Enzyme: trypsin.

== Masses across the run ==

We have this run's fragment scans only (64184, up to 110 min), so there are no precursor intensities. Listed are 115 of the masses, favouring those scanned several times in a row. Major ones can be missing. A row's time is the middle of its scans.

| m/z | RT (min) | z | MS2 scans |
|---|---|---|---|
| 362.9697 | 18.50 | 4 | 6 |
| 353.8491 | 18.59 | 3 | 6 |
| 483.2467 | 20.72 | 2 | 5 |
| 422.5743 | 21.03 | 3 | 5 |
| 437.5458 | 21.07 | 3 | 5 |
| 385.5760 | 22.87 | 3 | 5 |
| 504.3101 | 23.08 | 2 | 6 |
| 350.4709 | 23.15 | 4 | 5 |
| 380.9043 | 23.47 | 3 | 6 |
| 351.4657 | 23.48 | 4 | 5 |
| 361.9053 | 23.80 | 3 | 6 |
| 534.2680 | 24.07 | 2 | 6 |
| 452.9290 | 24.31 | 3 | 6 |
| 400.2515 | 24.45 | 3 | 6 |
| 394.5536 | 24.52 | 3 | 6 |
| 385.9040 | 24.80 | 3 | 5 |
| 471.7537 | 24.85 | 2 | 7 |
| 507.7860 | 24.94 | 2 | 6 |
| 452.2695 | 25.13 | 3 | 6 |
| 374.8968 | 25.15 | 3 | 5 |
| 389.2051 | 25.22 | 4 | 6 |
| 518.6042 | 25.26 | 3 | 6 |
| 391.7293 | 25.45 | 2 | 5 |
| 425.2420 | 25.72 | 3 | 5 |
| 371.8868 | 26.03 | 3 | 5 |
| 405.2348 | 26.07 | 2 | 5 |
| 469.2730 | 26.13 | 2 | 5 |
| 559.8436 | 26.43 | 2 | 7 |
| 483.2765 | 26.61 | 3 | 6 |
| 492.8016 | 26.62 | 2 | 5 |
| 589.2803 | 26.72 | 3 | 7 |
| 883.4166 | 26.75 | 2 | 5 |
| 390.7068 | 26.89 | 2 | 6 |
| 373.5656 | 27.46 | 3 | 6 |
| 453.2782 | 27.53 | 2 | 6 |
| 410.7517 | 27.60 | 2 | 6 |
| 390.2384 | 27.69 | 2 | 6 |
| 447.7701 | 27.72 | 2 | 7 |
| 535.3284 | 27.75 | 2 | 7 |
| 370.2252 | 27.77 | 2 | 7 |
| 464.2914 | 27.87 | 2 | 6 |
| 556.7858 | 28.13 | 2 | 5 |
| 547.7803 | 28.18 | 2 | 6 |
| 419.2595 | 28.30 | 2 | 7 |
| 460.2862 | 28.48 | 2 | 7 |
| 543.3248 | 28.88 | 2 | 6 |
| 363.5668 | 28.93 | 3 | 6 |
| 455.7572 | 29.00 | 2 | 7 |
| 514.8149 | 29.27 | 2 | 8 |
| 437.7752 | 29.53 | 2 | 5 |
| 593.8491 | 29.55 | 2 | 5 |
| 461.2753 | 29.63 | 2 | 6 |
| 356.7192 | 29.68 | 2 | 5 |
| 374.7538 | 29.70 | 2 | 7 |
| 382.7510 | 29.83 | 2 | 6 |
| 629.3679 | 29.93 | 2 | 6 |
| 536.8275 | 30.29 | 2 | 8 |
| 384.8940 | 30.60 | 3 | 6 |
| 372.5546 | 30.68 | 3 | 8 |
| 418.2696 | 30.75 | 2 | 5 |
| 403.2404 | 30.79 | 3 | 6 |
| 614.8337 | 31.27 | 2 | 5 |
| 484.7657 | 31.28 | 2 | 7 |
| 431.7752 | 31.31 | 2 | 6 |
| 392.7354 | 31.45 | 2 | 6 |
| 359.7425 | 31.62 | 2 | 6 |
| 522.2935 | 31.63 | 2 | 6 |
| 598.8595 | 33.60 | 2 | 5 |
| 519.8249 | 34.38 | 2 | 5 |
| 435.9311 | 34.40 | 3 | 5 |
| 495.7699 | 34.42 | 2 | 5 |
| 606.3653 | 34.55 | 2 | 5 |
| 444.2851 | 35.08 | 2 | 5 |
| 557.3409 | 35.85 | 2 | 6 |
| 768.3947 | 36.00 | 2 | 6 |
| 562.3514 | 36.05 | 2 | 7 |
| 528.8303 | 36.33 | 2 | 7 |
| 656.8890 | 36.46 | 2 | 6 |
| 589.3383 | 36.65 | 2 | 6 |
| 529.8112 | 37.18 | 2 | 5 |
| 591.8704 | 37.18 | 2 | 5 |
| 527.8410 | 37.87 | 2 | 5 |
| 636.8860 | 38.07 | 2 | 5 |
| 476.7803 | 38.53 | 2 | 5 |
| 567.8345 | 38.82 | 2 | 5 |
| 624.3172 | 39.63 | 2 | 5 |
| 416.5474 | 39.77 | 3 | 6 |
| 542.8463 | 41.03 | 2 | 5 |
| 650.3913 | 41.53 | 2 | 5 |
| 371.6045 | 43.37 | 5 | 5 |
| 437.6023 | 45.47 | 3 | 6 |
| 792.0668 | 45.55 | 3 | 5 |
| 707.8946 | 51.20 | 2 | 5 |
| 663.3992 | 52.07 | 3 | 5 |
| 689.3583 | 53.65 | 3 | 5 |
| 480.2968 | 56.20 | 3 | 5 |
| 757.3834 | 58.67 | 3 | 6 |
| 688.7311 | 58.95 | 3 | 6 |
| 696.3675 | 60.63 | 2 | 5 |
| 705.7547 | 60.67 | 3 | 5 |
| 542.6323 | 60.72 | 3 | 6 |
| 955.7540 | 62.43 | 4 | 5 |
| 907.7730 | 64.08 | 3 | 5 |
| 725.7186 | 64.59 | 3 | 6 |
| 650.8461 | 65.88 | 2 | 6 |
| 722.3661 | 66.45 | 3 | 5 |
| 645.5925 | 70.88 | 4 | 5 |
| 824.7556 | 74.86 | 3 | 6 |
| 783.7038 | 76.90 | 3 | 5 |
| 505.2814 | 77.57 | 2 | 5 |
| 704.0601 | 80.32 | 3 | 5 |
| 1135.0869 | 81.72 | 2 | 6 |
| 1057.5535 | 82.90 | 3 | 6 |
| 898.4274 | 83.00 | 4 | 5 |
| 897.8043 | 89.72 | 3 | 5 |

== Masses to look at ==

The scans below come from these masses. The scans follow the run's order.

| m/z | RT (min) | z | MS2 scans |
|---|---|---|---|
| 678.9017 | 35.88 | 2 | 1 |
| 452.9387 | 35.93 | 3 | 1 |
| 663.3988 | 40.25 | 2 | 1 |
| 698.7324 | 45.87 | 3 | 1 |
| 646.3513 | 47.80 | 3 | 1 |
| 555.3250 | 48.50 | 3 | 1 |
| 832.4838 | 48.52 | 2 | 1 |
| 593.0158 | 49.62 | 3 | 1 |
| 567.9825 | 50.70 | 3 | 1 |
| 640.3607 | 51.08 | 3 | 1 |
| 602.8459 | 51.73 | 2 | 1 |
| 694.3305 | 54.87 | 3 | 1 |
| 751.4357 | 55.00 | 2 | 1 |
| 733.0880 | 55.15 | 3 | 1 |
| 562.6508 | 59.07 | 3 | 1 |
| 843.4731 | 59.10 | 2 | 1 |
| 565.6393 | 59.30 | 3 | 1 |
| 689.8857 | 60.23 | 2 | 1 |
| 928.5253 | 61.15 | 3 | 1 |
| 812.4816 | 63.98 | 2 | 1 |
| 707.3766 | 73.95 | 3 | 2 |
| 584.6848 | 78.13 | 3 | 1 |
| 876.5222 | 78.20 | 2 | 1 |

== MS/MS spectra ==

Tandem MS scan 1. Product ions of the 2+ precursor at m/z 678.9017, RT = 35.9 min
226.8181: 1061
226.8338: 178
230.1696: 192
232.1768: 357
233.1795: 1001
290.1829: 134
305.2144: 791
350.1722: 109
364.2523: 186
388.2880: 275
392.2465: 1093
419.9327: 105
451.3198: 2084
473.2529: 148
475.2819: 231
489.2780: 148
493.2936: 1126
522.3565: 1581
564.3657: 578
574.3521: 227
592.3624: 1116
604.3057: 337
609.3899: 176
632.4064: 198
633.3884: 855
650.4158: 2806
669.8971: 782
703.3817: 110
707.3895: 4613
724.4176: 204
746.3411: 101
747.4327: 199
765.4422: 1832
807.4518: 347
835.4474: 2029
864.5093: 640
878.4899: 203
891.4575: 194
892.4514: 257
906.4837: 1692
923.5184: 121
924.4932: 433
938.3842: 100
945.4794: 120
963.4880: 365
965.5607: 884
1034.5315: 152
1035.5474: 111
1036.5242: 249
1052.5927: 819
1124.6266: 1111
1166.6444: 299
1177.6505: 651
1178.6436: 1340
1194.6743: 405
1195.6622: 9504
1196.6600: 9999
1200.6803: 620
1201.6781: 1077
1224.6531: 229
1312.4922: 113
Interpretation: [TMTpro]-STVDQAK[TMTpro]
Confidence: 0.99
Close rivals: nothing close
Identified fragments:
451.32,y(1)
522.36,y(2)
650.42,y(3)
765.44,y(4)
864.51,y(5)
965.56,y(6)
392.25,b(1)
493.29,b(2)
592.36,b(3)
707.39,b(4)
835.45,b(5)
906.48,b(6)
632.41,y(3)-H2O
633.39,y(3)-NH3
747.43,y(4)-H2O
475.28,b(2)-H2O
574.35,b(3)-H2O
364.25,a(1)
564.37,a(3)
807.45,a(5)
878.49,a(6)
669.90,precursor-H2O^2
305.21,cleaved tag

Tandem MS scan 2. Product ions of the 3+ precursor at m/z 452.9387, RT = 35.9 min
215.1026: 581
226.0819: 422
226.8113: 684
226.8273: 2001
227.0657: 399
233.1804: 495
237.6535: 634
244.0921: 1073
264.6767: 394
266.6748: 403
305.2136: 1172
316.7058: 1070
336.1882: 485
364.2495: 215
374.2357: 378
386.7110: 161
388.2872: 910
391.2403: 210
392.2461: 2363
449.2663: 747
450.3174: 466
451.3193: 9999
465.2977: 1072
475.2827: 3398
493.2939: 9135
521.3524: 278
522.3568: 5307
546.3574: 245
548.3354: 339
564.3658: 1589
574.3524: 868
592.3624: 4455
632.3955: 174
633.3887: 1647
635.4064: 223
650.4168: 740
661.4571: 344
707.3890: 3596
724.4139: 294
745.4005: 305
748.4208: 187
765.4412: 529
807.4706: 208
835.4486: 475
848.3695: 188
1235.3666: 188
The same neutral mass as scan 1, at another charge and at about the same time. The peaks in common include that scan's b(2), b(3), b(4), b(5), y(1), y(2), y(3) and y(4).
Interpretation: [TMTpro]-STVDQAK[TMTpro]
Confidence: 0.99
Close rivals: nothing close
Identified fragments:
451.32,y(1)
522.36,y(2)
650.42,y(3)
765.44,y(4)
392.25,b(1)
493.29,b(2)
592.36,b(3)
707.39,b(4)
835.45,b(5)
633.39,y(3)-NH3
748.42,y(4)-NH3
475.28,b(2)-H2O
574.35,b(3)-H2O
364.25,a(1)
465.30,a(2)
564.37,a(3)
215.10,int(VD)
244.09,int(DQ)
305.21,cleaved tag

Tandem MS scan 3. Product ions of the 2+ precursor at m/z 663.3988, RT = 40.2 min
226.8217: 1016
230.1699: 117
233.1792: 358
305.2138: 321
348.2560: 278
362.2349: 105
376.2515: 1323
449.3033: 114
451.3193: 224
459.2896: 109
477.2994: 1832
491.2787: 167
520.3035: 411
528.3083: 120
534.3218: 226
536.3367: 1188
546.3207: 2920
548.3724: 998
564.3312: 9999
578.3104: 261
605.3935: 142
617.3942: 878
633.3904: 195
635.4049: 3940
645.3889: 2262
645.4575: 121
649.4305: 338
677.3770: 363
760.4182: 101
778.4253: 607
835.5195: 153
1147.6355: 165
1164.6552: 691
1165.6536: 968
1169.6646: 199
Interpretation: [TMTpro]-GESVTPK[TMTpro]
Confidence: 0.90
Close rivals: nothing close
Identified fragments:
451.32,y(1)
548.37,y(2)
835.52,y(5)
362.23,b(1)
491.28,b(2)
578.31,b(3)
677.38,b(4)
778.43,b(5)
760.42,b(5)-H2O
305.21,cleaved tag

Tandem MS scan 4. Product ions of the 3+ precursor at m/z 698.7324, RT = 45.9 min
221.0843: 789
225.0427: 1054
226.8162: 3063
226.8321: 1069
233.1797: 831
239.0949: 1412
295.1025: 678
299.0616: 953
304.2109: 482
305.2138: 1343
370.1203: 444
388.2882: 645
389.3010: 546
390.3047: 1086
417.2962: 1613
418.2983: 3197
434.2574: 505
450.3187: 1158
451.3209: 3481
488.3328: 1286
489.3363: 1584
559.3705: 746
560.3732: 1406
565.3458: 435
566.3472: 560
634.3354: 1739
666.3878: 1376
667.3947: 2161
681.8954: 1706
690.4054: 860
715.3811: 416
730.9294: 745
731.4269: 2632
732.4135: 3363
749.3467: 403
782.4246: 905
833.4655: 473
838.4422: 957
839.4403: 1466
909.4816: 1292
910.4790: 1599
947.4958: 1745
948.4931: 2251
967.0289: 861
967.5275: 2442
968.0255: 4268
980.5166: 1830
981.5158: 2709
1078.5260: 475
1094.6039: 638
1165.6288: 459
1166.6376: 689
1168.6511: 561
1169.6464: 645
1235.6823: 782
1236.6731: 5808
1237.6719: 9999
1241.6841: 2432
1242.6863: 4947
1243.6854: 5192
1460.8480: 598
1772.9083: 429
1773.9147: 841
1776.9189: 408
Interpretation: [TMTpro]-EAEPQAK[TMTpro]PPTVYR
Confidence: 0.90
Close rivals: nothing close
Identified fragments:
1460.85,y(10)
730.93,y(10)^2
434.26,b(1)
634.34,b(3)
681.90,b(7)^2
715.38,y(6)-NH3
305.21,cleaved tag

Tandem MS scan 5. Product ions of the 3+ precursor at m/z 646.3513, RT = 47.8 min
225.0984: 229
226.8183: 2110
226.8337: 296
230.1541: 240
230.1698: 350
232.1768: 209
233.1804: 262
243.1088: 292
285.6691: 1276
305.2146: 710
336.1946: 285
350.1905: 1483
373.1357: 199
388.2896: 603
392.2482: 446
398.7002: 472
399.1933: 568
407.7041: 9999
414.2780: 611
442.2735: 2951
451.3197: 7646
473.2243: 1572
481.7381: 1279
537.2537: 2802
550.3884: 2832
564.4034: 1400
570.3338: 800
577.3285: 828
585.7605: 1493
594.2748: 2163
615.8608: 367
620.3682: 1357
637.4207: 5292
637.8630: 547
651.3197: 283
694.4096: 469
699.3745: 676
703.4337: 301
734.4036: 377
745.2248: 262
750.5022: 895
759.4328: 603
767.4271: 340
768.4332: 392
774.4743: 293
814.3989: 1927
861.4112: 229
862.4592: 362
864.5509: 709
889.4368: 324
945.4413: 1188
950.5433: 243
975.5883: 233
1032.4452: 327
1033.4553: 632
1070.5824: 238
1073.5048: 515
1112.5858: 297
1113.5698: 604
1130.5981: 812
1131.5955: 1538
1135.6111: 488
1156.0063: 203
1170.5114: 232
Interpretation: [TMTpro]-HQEDMQNLSVK[TMTpro]
Confidence: 0.99
Close rivals: nothing close
Identified fragments:
451.32,y(1)
550.39,y(2)
637.42,y(3)
750.50,y(4)
864.55,y(5)
442.27,b(1)
570.33,b(2)
285.67,b(2)^2
699.37,b(3)
350.19,b(3)^2
814.40,b(4)
407.70,b(4)^2
945.44,b(5)
473.22,b(5)^2
1073.50,b(6)
537.25,b(6)^2
594.27,b(7)^2
398.70,b(4)-H2O^2
399.19,b(4)-NH3^2
1170.51,b(7)-NH3
585.76,b(7)-NH3^2
414.28,a(1)
243.11,int(QN)
373.14,int(QED)
305.21,cleaved tag

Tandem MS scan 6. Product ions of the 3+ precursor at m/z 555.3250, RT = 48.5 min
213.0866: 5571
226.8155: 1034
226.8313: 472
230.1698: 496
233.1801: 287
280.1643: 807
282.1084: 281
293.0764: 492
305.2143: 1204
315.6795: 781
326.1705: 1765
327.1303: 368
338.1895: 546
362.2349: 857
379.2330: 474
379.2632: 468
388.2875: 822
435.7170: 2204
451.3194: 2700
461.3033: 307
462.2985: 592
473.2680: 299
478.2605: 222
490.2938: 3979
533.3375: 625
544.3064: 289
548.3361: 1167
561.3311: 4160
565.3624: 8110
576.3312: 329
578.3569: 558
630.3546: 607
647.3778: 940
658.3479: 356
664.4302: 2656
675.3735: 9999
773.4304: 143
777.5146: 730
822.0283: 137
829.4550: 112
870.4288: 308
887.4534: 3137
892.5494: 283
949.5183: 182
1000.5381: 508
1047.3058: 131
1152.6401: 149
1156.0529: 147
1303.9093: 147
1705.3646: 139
Interpretation: [TMTpro]-GQANPDLVNK[TMTpro]
Confidence: 0.99
Close rivals: nothing close
Identified fragments:
451.32,y(1)
565.36,y(2)
664.43,y(3)
777.51,y(4)
892.55,y(5)
362.23,b(1)
490.29,b(2)
561.33,b(3)
675.37,b(4)
887.45,b(6)
1000.54,b(7)
548.34,y(2)-NH3
473.27,b(2)-NH3
544.31,b(3)-NH3
658.35,b(4)-NH3
870.43,b(6)-NH3
462.30,a(2)
533.34,a(3)
647.38,a(4)
213.09,int(PD)
326.17,int(PDL)
327.13,int(NPD)
305.21,cleaved tag

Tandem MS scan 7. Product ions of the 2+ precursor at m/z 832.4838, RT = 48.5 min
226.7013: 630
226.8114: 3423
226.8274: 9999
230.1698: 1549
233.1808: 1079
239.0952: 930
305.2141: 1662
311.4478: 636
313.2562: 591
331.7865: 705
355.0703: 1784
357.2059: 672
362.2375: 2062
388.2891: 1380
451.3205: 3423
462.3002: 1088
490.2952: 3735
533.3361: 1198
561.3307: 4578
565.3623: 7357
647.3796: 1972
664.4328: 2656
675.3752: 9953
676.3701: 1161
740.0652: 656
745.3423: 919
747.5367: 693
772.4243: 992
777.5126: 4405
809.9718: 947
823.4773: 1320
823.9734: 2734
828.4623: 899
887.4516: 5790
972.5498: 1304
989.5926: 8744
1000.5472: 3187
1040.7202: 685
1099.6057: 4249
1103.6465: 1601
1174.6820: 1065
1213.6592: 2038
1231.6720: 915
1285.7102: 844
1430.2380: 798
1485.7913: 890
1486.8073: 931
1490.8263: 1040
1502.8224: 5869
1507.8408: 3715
The same neutral mass as scan 6, at another charge and at about the same time. Recurring here: that scan's b(3), b(4), b(6), b(7), y(1), y(2), y(3) and y(4).
Interpretation: [TMTpro]-GQANPDLVNK[TMTpro]
Confidence: 0.99
Close rivals: nothing close
Identified fragments:
451.32,y(1)
565.36,y(2)
664.43,y(3)
777.51,y(4)
989.59,y(6)
1103.65,y(7)
1174.68,y(8)
362.24,b(1)
490.30,b(2)
561.33,b(3)
675.38,b(4)
772.42,b(5)
887.45,b(6)
1000.55,b(7)
1099.61,b(8)
1213.66,b(9)
972.55,y(6)-NH3
1285.71,y(9)-NH3
462.30,a(2)
533.34,a(3)
647.38,a(4)
823.48,precursor-H2O^2
823.97,precursor-NH3^2
305.21,cleaved tag

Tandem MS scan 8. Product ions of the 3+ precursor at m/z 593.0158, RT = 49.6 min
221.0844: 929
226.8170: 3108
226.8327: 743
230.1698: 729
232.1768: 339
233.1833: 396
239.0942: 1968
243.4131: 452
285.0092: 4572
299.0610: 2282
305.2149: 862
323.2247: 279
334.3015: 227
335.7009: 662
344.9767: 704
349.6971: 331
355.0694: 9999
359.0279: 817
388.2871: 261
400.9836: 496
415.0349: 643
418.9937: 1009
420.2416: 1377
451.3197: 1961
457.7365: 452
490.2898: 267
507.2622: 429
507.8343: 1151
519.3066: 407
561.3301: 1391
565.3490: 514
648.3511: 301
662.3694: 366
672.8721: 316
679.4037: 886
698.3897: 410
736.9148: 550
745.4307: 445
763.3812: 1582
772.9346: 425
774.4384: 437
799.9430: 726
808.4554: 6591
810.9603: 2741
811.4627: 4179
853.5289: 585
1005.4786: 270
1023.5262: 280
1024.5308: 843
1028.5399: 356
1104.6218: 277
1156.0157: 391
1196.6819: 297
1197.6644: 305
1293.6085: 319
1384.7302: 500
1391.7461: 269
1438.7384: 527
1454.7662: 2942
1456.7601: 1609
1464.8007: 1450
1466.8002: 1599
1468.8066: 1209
Interpretation: [TMTpro]-DVEDMK[TMTpro]K[TMTpro]
Confidence: 0.90
Close rivals: nothing close
Identified fragments:
451.32,y(1)
507.83,y(3)^2
565.35,y(4)^2
679.40,y(6)^2
420.24,b(1)
519.31,b(2)
648.35,b(3)
763.38,b(4)
305.21,cleaved tag

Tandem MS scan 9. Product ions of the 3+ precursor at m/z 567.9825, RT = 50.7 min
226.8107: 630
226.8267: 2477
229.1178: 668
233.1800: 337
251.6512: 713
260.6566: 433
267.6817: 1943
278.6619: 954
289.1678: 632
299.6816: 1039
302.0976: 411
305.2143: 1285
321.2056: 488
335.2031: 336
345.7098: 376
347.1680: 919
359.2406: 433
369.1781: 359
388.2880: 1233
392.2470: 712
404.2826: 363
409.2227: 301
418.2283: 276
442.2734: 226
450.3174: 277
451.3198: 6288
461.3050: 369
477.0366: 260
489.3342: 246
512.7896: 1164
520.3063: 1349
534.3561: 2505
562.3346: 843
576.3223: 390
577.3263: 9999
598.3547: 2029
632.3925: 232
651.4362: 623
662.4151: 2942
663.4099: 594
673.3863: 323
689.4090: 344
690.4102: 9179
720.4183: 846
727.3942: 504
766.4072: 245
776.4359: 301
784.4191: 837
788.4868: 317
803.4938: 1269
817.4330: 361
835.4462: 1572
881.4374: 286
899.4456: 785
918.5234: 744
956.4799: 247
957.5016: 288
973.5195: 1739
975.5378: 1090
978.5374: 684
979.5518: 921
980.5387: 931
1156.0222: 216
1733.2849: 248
Interpretation: [TMTpro]-SQGLIDGEM[Oxidation]K[TMTpro]
Confidence: 0.99
Close rivals: nothing close
Identified fragments:
451.32,y(1)
598.35,y(2)
299.68,y(2)^2
727.39,y(3)
784.42,y(4)
899.45,y(5)
392.25,b(1)
520.31,b(2)
577.33,b(3)
690.41,b(4)
803.49,b(5)
918.52,b(6)
975.54,b(7)
534.36,y(2)-CH4SO
267.68,y(2)-CH4SO^2
720.42,y(4)-CH4SO
766.41,y(4)-H2O
835.45,y(5)-CH4SO
881.44,y(5)-H2O
673.39,b(4)-NH3
662.42,a(4)
229.12,int(ID)
302.10,int(DGE)
305.21,cleaved tag

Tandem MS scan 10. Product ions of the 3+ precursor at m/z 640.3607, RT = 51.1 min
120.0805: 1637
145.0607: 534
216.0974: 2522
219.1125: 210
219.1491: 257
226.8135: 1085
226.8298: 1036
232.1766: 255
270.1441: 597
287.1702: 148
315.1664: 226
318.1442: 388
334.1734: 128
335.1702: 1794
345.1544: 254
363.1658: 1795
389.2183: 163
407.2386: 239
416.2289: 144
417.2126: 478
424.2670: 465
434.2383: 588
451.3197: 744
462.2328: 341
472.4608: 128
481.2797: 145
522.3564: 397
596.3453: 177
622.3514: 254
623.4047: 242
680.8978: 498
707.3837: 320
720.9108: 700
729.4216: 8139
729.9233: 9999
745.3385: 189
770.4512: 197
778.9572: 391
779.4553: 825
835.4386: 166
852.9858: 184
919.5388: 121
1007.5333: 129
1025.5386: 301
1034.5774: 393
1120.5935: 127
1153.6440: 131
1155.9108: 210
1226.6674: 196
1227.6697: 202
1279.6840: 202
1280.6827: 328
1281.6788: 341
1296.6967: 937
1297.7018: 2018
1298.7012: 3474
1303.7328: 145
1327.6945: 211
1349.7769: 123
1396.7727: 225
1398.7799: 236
Interpretation: SGAFVPGIRPGEQTAK[TMTpro]
Confidence: 0.99
Close rivals: nothing close
Identified fragments:
451.32,y(1)
522.36,y(2)
623.40,y(3)
1034.58,y(7)
680.90,y(10)^2
729.42,y(11)^2
778.96,y(12)^2
145.06,b(2)
216.10,b(3)
363.17,b(4)
462.23,b(5)
720.91,y(11)-NH3^2
345.15,b(4)-H2O
335.17,a(4)
434.24,a(5)
424.27,int(PGIR)
120.08,immonium F
729.92,y(11)^2 13C

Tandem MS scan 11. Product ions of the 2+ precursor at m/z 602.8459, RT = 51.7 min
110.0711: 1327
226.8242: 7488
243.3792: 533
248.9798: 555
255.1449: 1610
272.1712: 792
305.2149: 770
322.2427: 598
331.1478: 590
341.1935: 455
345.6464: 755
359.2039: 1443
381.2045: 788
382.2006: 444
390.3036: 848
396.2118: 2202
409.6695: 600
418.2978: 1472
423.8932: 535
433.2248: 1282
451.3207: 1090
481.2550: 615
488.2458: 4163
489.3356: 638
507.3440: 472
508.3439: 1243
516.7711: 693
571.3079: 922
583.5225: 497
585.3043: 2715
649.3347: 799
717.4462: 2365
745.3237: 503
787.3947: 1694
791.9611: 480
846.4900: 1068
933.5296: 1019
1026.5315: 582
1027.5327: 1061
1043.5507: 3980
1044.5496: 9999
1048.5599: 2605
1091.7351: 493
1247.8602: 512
Interpretation: [TMTpro]-IALDESPR
Confidence: 0.99
Close rivals: nothing close
Identified fragments:
272.17,y(2)
359.20,y(3)
488.25,y(4)
787.39,y(7)
418.30,b(1)
489.34,b(2)
717.45,b(4)
846.49,b(5)
933.53,b(6)
255.14,y(2)-NH3
341.19,y(3)-H2O
390.30,a(1)
305.21,cleaved tag

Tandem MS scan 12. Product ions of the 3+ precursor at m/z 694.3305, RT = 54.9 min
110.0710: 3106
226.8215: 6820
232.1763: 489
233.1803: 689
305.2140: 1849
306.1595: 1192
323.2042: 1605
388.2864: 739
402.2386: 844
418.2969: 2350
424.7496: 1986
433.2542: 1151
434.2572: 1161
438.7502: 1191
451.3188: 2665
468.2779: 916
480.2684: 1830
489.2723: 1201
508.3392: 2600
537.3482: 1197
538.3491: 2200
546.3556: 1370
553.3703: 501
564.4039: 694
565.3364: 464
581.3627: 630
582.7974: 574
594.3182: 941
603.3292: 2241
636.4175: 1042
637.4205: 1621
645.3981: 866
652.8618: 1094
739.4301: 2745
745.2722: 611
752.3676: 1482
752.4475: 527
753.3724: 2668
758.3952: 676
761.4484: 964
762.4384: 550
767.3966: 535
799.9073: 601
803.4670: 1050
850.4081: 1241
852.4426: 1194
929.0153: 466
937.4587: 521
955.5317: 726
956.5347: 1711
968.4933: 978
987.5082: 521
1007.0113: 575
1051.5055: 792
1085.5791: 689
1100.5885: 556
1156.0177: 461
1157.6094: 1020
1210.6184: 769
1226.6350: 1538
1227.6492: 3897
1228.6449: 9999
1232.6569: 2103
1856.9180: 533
Interpretation: [TMTpro]-YITGHTLDVN[Deamidated]GGM[Oxidation]HMN
Confidence: 0.40
Close rivals: nothing close
Identified fragments:
468.28,b(1)
581.36,b(2)
739.43,b(4)
438.75,b(5)^2
489.27,b(6)^2
603.33,b(8)^2
652.86,b(9)^2
767.40,b(12)^2
480.27,b(6)-H2O^2
594.32,b(8)-H2O^2
758.40,b(12)-H2O^2
553.37,a(2)
110.07,immonium H
305.21,cleaved tag

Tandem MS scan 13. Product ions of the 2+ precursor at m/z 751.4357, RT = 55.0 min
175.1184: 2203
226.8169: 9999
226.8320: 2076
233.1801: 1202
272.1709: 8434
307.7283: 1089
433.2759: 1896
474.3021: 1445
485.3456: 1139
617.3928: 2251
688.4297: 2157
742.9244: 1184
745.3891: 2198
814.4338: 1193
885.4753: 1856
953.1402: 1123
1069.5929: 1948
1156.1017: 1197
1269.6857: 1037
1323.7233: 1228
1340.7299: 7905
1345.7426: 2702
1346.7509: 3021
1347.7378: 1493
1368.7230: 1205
Interpretation: [TMTpro]-QALAPNEVSLR
Confidence: 0.99
Close rivals: nothing close
Identified fragments:
175.12,y(1)
474.30,y(4)
814.43,y(7)
885.48,y(8)
1069.59,y(10)
433.28,b(1)
617.39,b(3)
688.43,b(4)
742.92,precursor-NH3^2

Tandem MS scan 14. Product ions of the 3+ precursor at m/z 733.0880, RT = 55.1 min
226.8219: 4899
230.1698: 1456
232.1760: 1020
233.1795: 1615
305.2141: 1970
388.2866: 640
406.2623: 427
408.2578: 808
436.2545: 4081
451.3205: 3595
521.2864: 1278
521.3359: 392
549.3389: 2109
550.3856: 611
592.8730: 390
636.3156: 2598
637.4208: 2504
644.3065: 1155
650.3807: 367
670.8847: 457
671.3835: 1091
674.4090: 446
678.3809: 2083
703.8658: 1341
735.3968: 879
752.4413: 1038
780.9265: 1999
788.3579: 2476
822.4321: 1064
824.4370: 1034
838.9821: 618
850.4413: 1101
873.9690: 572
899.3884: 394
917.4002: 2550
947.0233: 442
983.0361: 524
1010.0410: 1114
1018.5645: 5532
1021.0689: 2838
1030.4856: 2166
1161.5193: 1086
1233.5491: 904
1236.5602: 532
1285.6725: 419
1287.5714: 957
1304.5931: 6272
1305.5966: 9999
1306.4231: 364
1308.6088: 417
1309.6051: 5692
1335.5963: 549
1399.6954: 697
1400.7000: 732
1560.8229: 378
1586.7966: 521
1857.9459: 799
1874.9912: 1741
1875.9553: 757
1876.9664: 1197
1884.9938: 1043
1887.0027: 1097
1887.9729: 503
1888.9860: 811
Interpretation: [TMTpro]-TDDLTYK[TMTpro]DSVK[TMTpro]
Confidence: 0.99
Close rivals: nothing close
Identified fragments:
451.32,y(1)
550.39,y(2)
637.42,y(3)
752.44,y(4)
592.87,y(5)^2
674.41,y(6)^2
838.98,y(9)^2
406.26,b(1)
521.29,b(2)
636.32,b(3)
850.44,b(5)
1560.82,b(8)
780.93,b(8)^2
824.44,b(9)^2
873.97,b(10)^2
305.21,cleaved tag

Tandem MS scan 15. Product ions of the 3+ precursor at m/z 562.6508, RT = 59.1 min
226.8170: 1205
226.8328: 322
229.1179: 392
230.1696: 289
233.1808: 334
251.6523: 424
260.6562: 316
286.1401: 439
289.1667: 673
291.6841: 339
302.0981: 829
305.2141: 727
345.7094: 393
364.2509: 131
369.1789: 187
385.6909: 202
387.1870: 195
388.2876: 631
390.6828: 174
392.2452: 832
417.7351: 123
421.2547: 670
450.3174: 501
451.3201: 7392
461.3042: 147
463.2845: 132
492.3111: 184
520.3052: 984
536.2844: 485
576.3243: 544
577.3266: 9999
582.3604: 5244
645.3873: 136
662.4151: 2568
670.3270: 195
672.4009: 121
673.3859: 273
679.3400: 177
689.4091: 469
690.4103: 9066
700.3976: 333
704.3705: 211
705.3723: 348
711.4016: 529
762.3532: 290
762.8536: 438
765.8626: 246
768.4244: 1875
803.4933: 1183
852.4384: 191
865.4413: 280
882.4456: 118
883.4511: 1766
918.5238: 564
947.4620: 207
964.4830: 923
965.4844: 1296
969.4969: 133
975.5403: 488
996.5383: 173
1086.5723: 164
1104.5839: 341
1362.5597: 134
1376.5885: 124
Relative to scan 9, this peptide measures about 16.00 Da lighter. The peaks in common include that scan's b(1), b(2), b(3), b(4), b(5), b(6), b(7) and y(1). Shifted by that mass, divided by the ion's charge: that scan's y(2) to 582.36, y(2)^2 to 291.68, y(3) to 711.40, y(4) to 768.42, y(5) to 883.45.
Interpretation: [TMTpro]-SQGLIDGEMK[TMTpro]
Confidence: 0.99
Close rivals: nothing close
Identified fragments:
451.32,y(1)
582.36,y(2)
291.68,y(2)^2
711.40,y(3)
768.42,y(4)
883.45,y(5)
996.54,y(6)
392.25,b(1)
520.31,b(2)
577.33,b(3)
690.41,b(4)
803.49,b(5)
918.52,b(6)
975.54,b(7)
1104.58,b(8)
865.44,y(5)-H2O
672.40,b(4)-H2O
673.39,b(4)-NH3
1086.57,b(8)-H2O
364.25,a(1)
492.31,a(2)
662.42,a(4)
229.12,int(ID)
286.14,int(IDG)
302.10,int(DGE)
305.21,cleaved tag
Likely co-fragmented peptide: [TMTpro]-LGDDFVR, 2+, precursor 563.31. Ions: y(3) 421.25, y(4) 536.28, b(4) 705.37, b(5) 852.44

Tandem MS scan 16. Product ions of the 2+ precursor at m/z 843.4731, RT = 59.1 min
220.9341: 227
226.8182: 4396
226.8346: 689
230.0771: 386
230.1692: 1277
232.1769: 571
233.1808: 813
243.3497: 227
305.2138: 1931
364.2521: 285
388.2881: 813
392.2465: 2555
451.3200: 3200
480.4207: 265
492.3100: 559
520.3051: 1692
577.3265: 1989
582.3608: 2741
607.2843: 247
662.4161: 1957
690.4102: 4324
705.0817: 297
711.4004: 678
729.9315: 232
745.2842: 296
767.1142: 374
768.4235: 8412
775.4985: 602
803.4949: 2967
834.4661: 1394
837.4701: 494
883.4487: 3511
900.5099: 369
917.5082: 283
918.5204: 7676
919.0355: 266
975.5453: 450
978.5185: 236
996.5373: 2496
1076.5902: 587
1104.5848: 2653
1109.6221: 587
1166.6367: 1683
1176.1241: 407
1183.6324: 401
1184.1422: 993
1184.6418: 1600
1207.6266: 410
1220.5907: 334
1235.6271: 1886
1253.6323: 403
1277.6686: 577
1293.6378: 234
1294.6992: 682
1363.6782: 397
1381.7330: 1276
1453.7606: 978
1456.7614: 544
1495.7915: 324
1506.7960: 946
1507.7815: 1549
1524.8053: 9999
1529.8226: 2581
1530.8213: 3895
The same neutral mass as scan 15, at another charge and at about the same time. The peaks in common include that scan's b(7), b(8), y(1), y(2), y(3), y(4), y(5) and y(6).
Interpretation: [TMTpro]-SQGLIDGEMK[TMTpro]
Confidence: 0.99
Close rivals: nothing close
Identified fragments:
451.32,y(1)
582.36,y(2)
711.40,y(3)
768.42,y(4)
883.45,y(5)
996.54,y(6)
1109.62,y(7)
1166.64,y(8)
1294.70,y(9)
392.25,b(1)
520.31,b(2)
577.33,b(3)
690.41,b(4)
803.49,b(5)
918.52,b(6)
975.55,b(7)
1104.58,b(8)
1235.63,b(9)
978.52,y(6)-H2O
1277.67,y(9)-NH3
900.51,b(6)-H2O
364.25,a(1)
492.31,a(2)
662.42,a(4)
775.50,a(5)
1076.59,a(8)
1207.63,a(9)
834.47,precursor-H2O^2
305.21,cleaved tag

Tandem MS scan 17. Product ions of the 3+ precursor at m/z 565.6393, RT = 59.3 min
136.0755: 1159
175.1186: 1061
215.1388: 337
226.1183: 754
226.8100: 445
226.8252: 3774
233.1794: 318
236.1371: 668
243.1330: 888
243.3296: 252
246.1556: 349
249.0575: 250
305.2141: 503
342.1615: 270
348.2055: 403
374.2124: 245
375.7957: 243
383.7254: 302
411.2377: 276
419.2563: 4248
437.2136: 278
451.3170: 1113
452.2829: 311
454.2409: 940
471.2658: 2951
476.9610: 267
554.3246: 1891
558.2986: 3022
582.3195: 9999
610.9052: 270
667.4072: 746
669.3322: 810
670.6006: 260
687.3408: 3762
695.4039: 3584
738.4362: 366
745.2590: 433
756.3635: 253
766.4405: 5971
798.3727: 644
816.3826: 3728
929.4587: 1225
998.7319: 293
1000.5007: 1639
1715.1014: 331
Interpretation: [TMTpro]-NYLALEESPQAR
Confidence: 0.99
Close rivals: nothing close
Identified fragments:
175.12,y(1)
246.16,y(2)
374.21,y(3)
471.27,y(4)
236.14,y(4)^2
558.30,y(5)
687.34,y(6)
816.38,y(7)
929.46,y(8)
1000.50,y(9)
419.26,b(1)
582.32,b(2)
695.40,b(3)
766.44,b(4)
454.24,y(4)-NH3
669.33,y(6)-H2O
798.37,y(7)-H2O
554.32,a(2)
667.41,a(3)
215.14,int(LE-CO)
226.12,int(PQ)
243.13,int(LE)
136.08,immonium Y
305.21,cleaved tag

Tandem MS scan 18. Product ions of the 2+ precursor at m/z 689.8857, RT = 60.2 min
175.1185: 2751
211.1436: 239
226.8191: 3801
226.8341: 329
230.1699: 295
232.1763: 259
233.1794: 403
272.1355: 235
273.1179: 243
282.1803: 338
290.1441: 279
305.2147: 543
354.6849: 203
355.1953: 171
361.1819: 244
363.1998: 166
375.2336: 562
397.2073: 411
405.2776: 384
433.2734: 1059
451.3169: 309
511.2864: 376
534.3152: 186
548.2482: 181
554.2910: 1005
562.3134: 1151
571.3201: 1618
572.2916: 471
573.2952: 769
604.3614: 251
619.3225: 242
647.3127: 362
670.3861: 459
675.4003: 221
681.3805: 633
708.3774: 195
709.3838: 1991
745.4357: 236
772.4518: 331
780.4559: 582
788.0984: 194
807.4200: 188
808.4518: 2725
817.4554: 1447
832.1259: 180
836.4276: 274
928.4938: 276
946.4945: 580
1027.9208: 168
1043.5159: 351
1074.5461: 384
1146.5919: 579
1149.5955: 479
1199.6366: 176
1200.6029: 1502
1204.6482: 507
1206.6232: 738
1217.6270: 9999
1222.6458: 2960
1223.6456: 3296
Interpretation: [TMTpro]-QEFVPLADR
Confidence: 0.99
Close rivals: nothing close
Identified fragments:
175.12,y(1)
290.14,y(2)
361.18,y(3)
571.32,y(5)
670.39,y(6)
817.46,y(7)
946.49,y(8)
433.27,b(1)
562.31,b(2)
709.38,b(3)
808.45,b(4)
1204.65,b(8)
272.14,y(2)-H2O
273.12,y(2)-NH3
554.29,y(5)-NH3
928.49,y(8)-H2O
405.28,a(1)
534.32,a(2)
780.46,a(4)
282.18,int(PLA)
397.21,int(PLAD)
305.21,cleaved tag

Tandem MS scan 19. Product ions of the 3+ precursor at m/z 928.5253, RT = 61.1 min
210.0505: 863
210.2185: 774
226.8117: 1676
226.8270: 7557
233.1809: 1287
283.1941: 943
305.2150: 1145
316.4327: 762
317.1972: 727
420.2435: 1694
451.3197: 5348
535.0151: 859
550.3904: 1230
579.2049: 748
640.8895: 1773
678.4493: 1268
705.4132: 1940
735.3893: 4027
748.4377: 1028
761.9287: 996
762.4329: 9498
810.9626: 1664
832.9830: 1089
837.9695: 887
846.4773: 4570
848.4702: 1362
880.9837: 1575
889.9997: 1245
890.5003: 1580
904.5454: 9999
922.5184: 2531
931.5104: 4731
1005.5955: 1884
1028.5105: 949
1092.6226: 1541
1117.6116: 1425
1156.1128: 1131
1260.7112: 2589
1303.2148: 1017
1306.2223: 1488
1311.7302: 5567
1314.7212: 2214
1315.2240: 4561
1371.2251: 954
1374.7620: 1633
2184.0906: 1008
Interpretation: [TMTpro]-DLSDIK[TMTpro]ENPASTPEQVK[TMTpro]
Confidence: 0.99
Close rivals: nothing close
Identified fragments:
451.32,y(1)
550.39,y(2)
678.45,y(3)
904.55,y(5)
1005.60,y(6)
1092.62,y(7)
1260.71,y(9)
1374.76,y(10)
420.24,b(1)
735.39,b(4)
848.47,b(5)
640.89,b(6)^2
705.41,b(7)^2
762.43,b(8)^2
810.96,b(9)^2
846.48,b(10)^2
890.00,b(11)^2
1117.61,b(15)^2
837.97,b(10)-NH3^2
880.98,b(11)-H2O^2
931.51,b(12)-H2O^2
922.52,precursor-H2O^3
305.22,cleaved tag
890.50,b(11)^2 13C

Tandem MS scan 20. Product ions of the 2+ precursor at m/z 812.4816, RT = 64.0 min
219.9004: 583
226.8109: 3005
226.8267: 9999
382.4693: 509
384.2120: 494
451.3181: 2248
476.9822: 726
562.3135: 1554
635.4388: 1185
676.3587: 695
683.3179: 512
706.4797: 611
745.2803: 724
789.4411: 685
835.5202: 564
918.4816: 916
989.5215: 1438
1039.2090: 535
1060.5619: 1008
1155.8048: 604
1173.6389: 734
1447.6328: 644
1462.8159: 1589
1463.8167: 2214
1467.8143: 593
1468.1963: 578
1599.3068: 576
Interpretation: [TMTpro]-AADNLEAAIK[TMTpro]
Confidence: 0.99
Close rivals: nothing close
Identified fragments:
451.32,y(1)
635.44,y(3)
706.48,y(4)
835.52,y(5)
562.31,b(3)
676.36,b(4)
789.44,b(5)
918.48,b(6)
989.52,b(7)
1060.56,b(8)
1173.64,b(9)

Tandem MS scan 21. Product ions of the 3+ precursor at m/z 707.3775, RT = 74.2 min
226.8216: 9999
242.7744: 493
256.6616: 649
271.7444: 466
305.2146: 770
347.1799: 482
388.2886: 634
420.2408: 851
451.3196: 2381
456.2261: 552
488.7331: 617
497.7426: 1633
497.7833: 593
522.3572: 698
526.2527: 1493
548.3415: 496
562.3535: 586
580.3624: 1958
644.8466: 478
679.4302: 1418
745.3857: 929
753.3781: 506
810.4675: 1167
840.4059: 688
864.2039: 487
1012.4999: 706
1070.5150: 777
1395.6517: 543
Interpretation: [TMTpro]-N[Deamidated]FDASATGLQMVEK[TMTpro]
Confidence: 0.99
Close rivals: nothing close
Identified fragments:
451.32,y(1)
580.36,y(2)
679.43,y(3)
810.47,y(4)
420.24,b(1)
753.38,b(4)
840.41,b(5)
562.35,y(2)-H2O
305.21,cleaved tag

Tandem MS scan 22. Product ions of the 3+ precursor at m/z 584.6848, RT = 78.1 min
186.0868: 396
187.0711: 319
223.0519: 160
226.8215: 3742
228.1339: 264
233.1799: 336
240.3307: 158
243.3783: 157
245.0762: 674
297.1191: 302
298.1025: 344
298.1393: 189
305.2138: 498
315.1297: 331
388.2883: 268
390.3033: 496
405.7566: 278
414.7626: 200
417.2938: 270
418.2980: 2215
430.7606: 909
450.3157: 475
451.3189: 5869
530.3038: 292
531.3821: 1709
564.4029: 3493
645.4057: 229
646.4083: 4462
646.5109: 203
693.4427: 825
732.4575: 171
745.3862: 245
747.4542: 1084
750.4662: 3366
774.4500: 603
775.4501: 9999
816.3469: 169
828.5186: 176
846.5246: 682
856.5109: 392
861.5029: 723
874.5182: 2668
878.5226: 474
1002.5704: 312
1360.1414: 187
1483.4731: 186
Interpretation: [TMTpro]-LIDEVQGELK[TMTpro]
Confidence: 0.99
Close rivals: nothing close
Identified fragments:
451.32,y(1)
564.40,y(2)
693.44,y(3)
750.47,y(4)
878.52,y(5)
418.30,b(1)
531.38,b(2)
646.41,b(3)
775.45,b(4)
874.52,b(5)
1002.57,b(6)
732.46,y(4)-H2O
861.50,y(5)-NH3
430.76,y(5)-H2O^2
856.51,b(5)-H2O
390.30,a(1)
747.45,a(4)
846.52,a(5)
186.09,int(QG)
187.07,int(GE)
228.13,int(VQ)
245.08,int(DE)
297.12,int(QGE-H2O)
315.13,int(QGE)
305.21,cleaved tag

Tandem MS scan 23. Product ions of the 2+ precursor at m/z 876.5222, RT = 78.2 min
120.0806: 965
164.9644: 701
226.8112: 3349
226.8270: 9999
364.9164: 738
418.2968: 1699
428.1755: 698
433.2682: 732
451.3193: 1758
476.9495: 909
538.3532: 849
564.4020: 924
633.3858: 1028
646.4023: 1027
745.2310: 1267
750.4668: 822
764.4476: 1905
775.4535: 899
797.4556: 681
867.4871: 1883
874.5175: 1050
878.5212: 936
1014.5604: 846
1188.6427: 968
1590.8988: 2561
The same neutral mass as scan 22, in a different charge state and at about the same time. Shared peaks include that scan's b(1), b(3), b(4), b(5), y(1), y(2), y(4) and y(5).
Interpretation: [TMTpro]-LIDEVQGELK[TMTpro]
Confidence: 0.99
Close rivals: nothing close
Identified fragments:
451.32,y(1)
564.40,y(2)
750.47,y(4)
878.52,y(5)
418.30,b(1)
646.40,b(3)
775.45,b(4)
874.52,b(5)
1188.64,b(8)
Likely co-fragmented peptide: [TMTpro]-QTVYAFLGDGEMDEPESK[TMTpro], 3+, precursor 875.44. Ions: y(2) 538.35, b(3) 633.39, y(4) 764.45, b(5) 867.49, b(6) 1014.56

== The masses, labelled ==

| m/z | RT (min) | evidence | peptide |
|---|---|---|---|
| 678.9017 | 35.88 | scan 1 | [TMTpro]-STVDQAK[TMTpro] |
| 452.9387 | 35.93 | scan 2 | [TMTpro]-STVDQAK[TMTpro] |
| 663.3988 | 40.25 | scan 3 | [TMTpro]-GESVTPK[TMTpro] |
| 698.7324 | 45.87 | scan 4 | [TMTpro]-EAEPQAK[TMTpro]PPTVYR |
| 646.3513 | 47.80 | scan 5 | [TMTpro]-HQEDMQNLSVK[TMTpro] |
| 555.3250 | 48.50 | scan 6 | [TMTpro]-GQANPDLVNK[TMTpro] |
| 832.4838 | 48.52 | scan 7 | [TMTpro]-GQANPDLVNK[TMTpro] |
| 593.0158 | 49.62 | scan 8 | [TMTpro]-DVEDMK[TMTpro]K[TMTpro] |
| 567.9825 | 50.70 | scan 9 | [TMTpro]-SQGLIDGEM[Oxidation]K[TMTpro] |
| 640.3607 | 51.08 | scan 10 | SGAFVPGIRPGEQTAK[TMTpro] |
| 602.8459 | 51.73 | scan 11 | [TMTpro]-IALDESPR |
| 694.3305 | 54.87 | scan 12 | [TMTpro]-YITGHTLDVN[Deamidated]GGM[Oxidation]HMN (only a guess) |
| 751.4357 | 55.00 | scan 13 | [TMTpro]-QALAPNEVSLR |
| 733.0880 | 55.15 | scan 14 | [TMTpro]-TDDLTYK[TMTpro]DSVK[TMTpro] |
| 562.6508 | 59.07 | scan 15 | [TMTpro]-SQGLIDGEMK[TMTpro] |
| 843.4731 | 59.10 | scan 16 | [TMTpro]-SQGLIDGEMK[TMTpro] |
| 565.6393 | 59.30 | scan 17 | [TMTpro]-NYLALEESPQAR |
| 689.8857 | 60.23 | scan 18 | [TMTpro]-QEFVPLADR |
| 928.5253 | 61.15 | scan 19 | [TMTpro]-DLSDIK[TMTpro]ENPASTPEQVK[TMTpro] |
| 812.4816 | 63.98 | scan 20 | [TMTpro]-AADNLEAAIK[TMTpro] |
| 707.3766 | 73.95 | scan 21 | [TMTpro]-N[Deamidated]FDASATGLQMVEK[TMTpro] |
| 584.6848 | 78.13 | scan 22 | [TMTpro]-LIDEVQGELK[TMTpro] |
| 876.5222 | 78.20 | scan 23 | [TMTpro]-LIDEVQGELK[TMTpro] |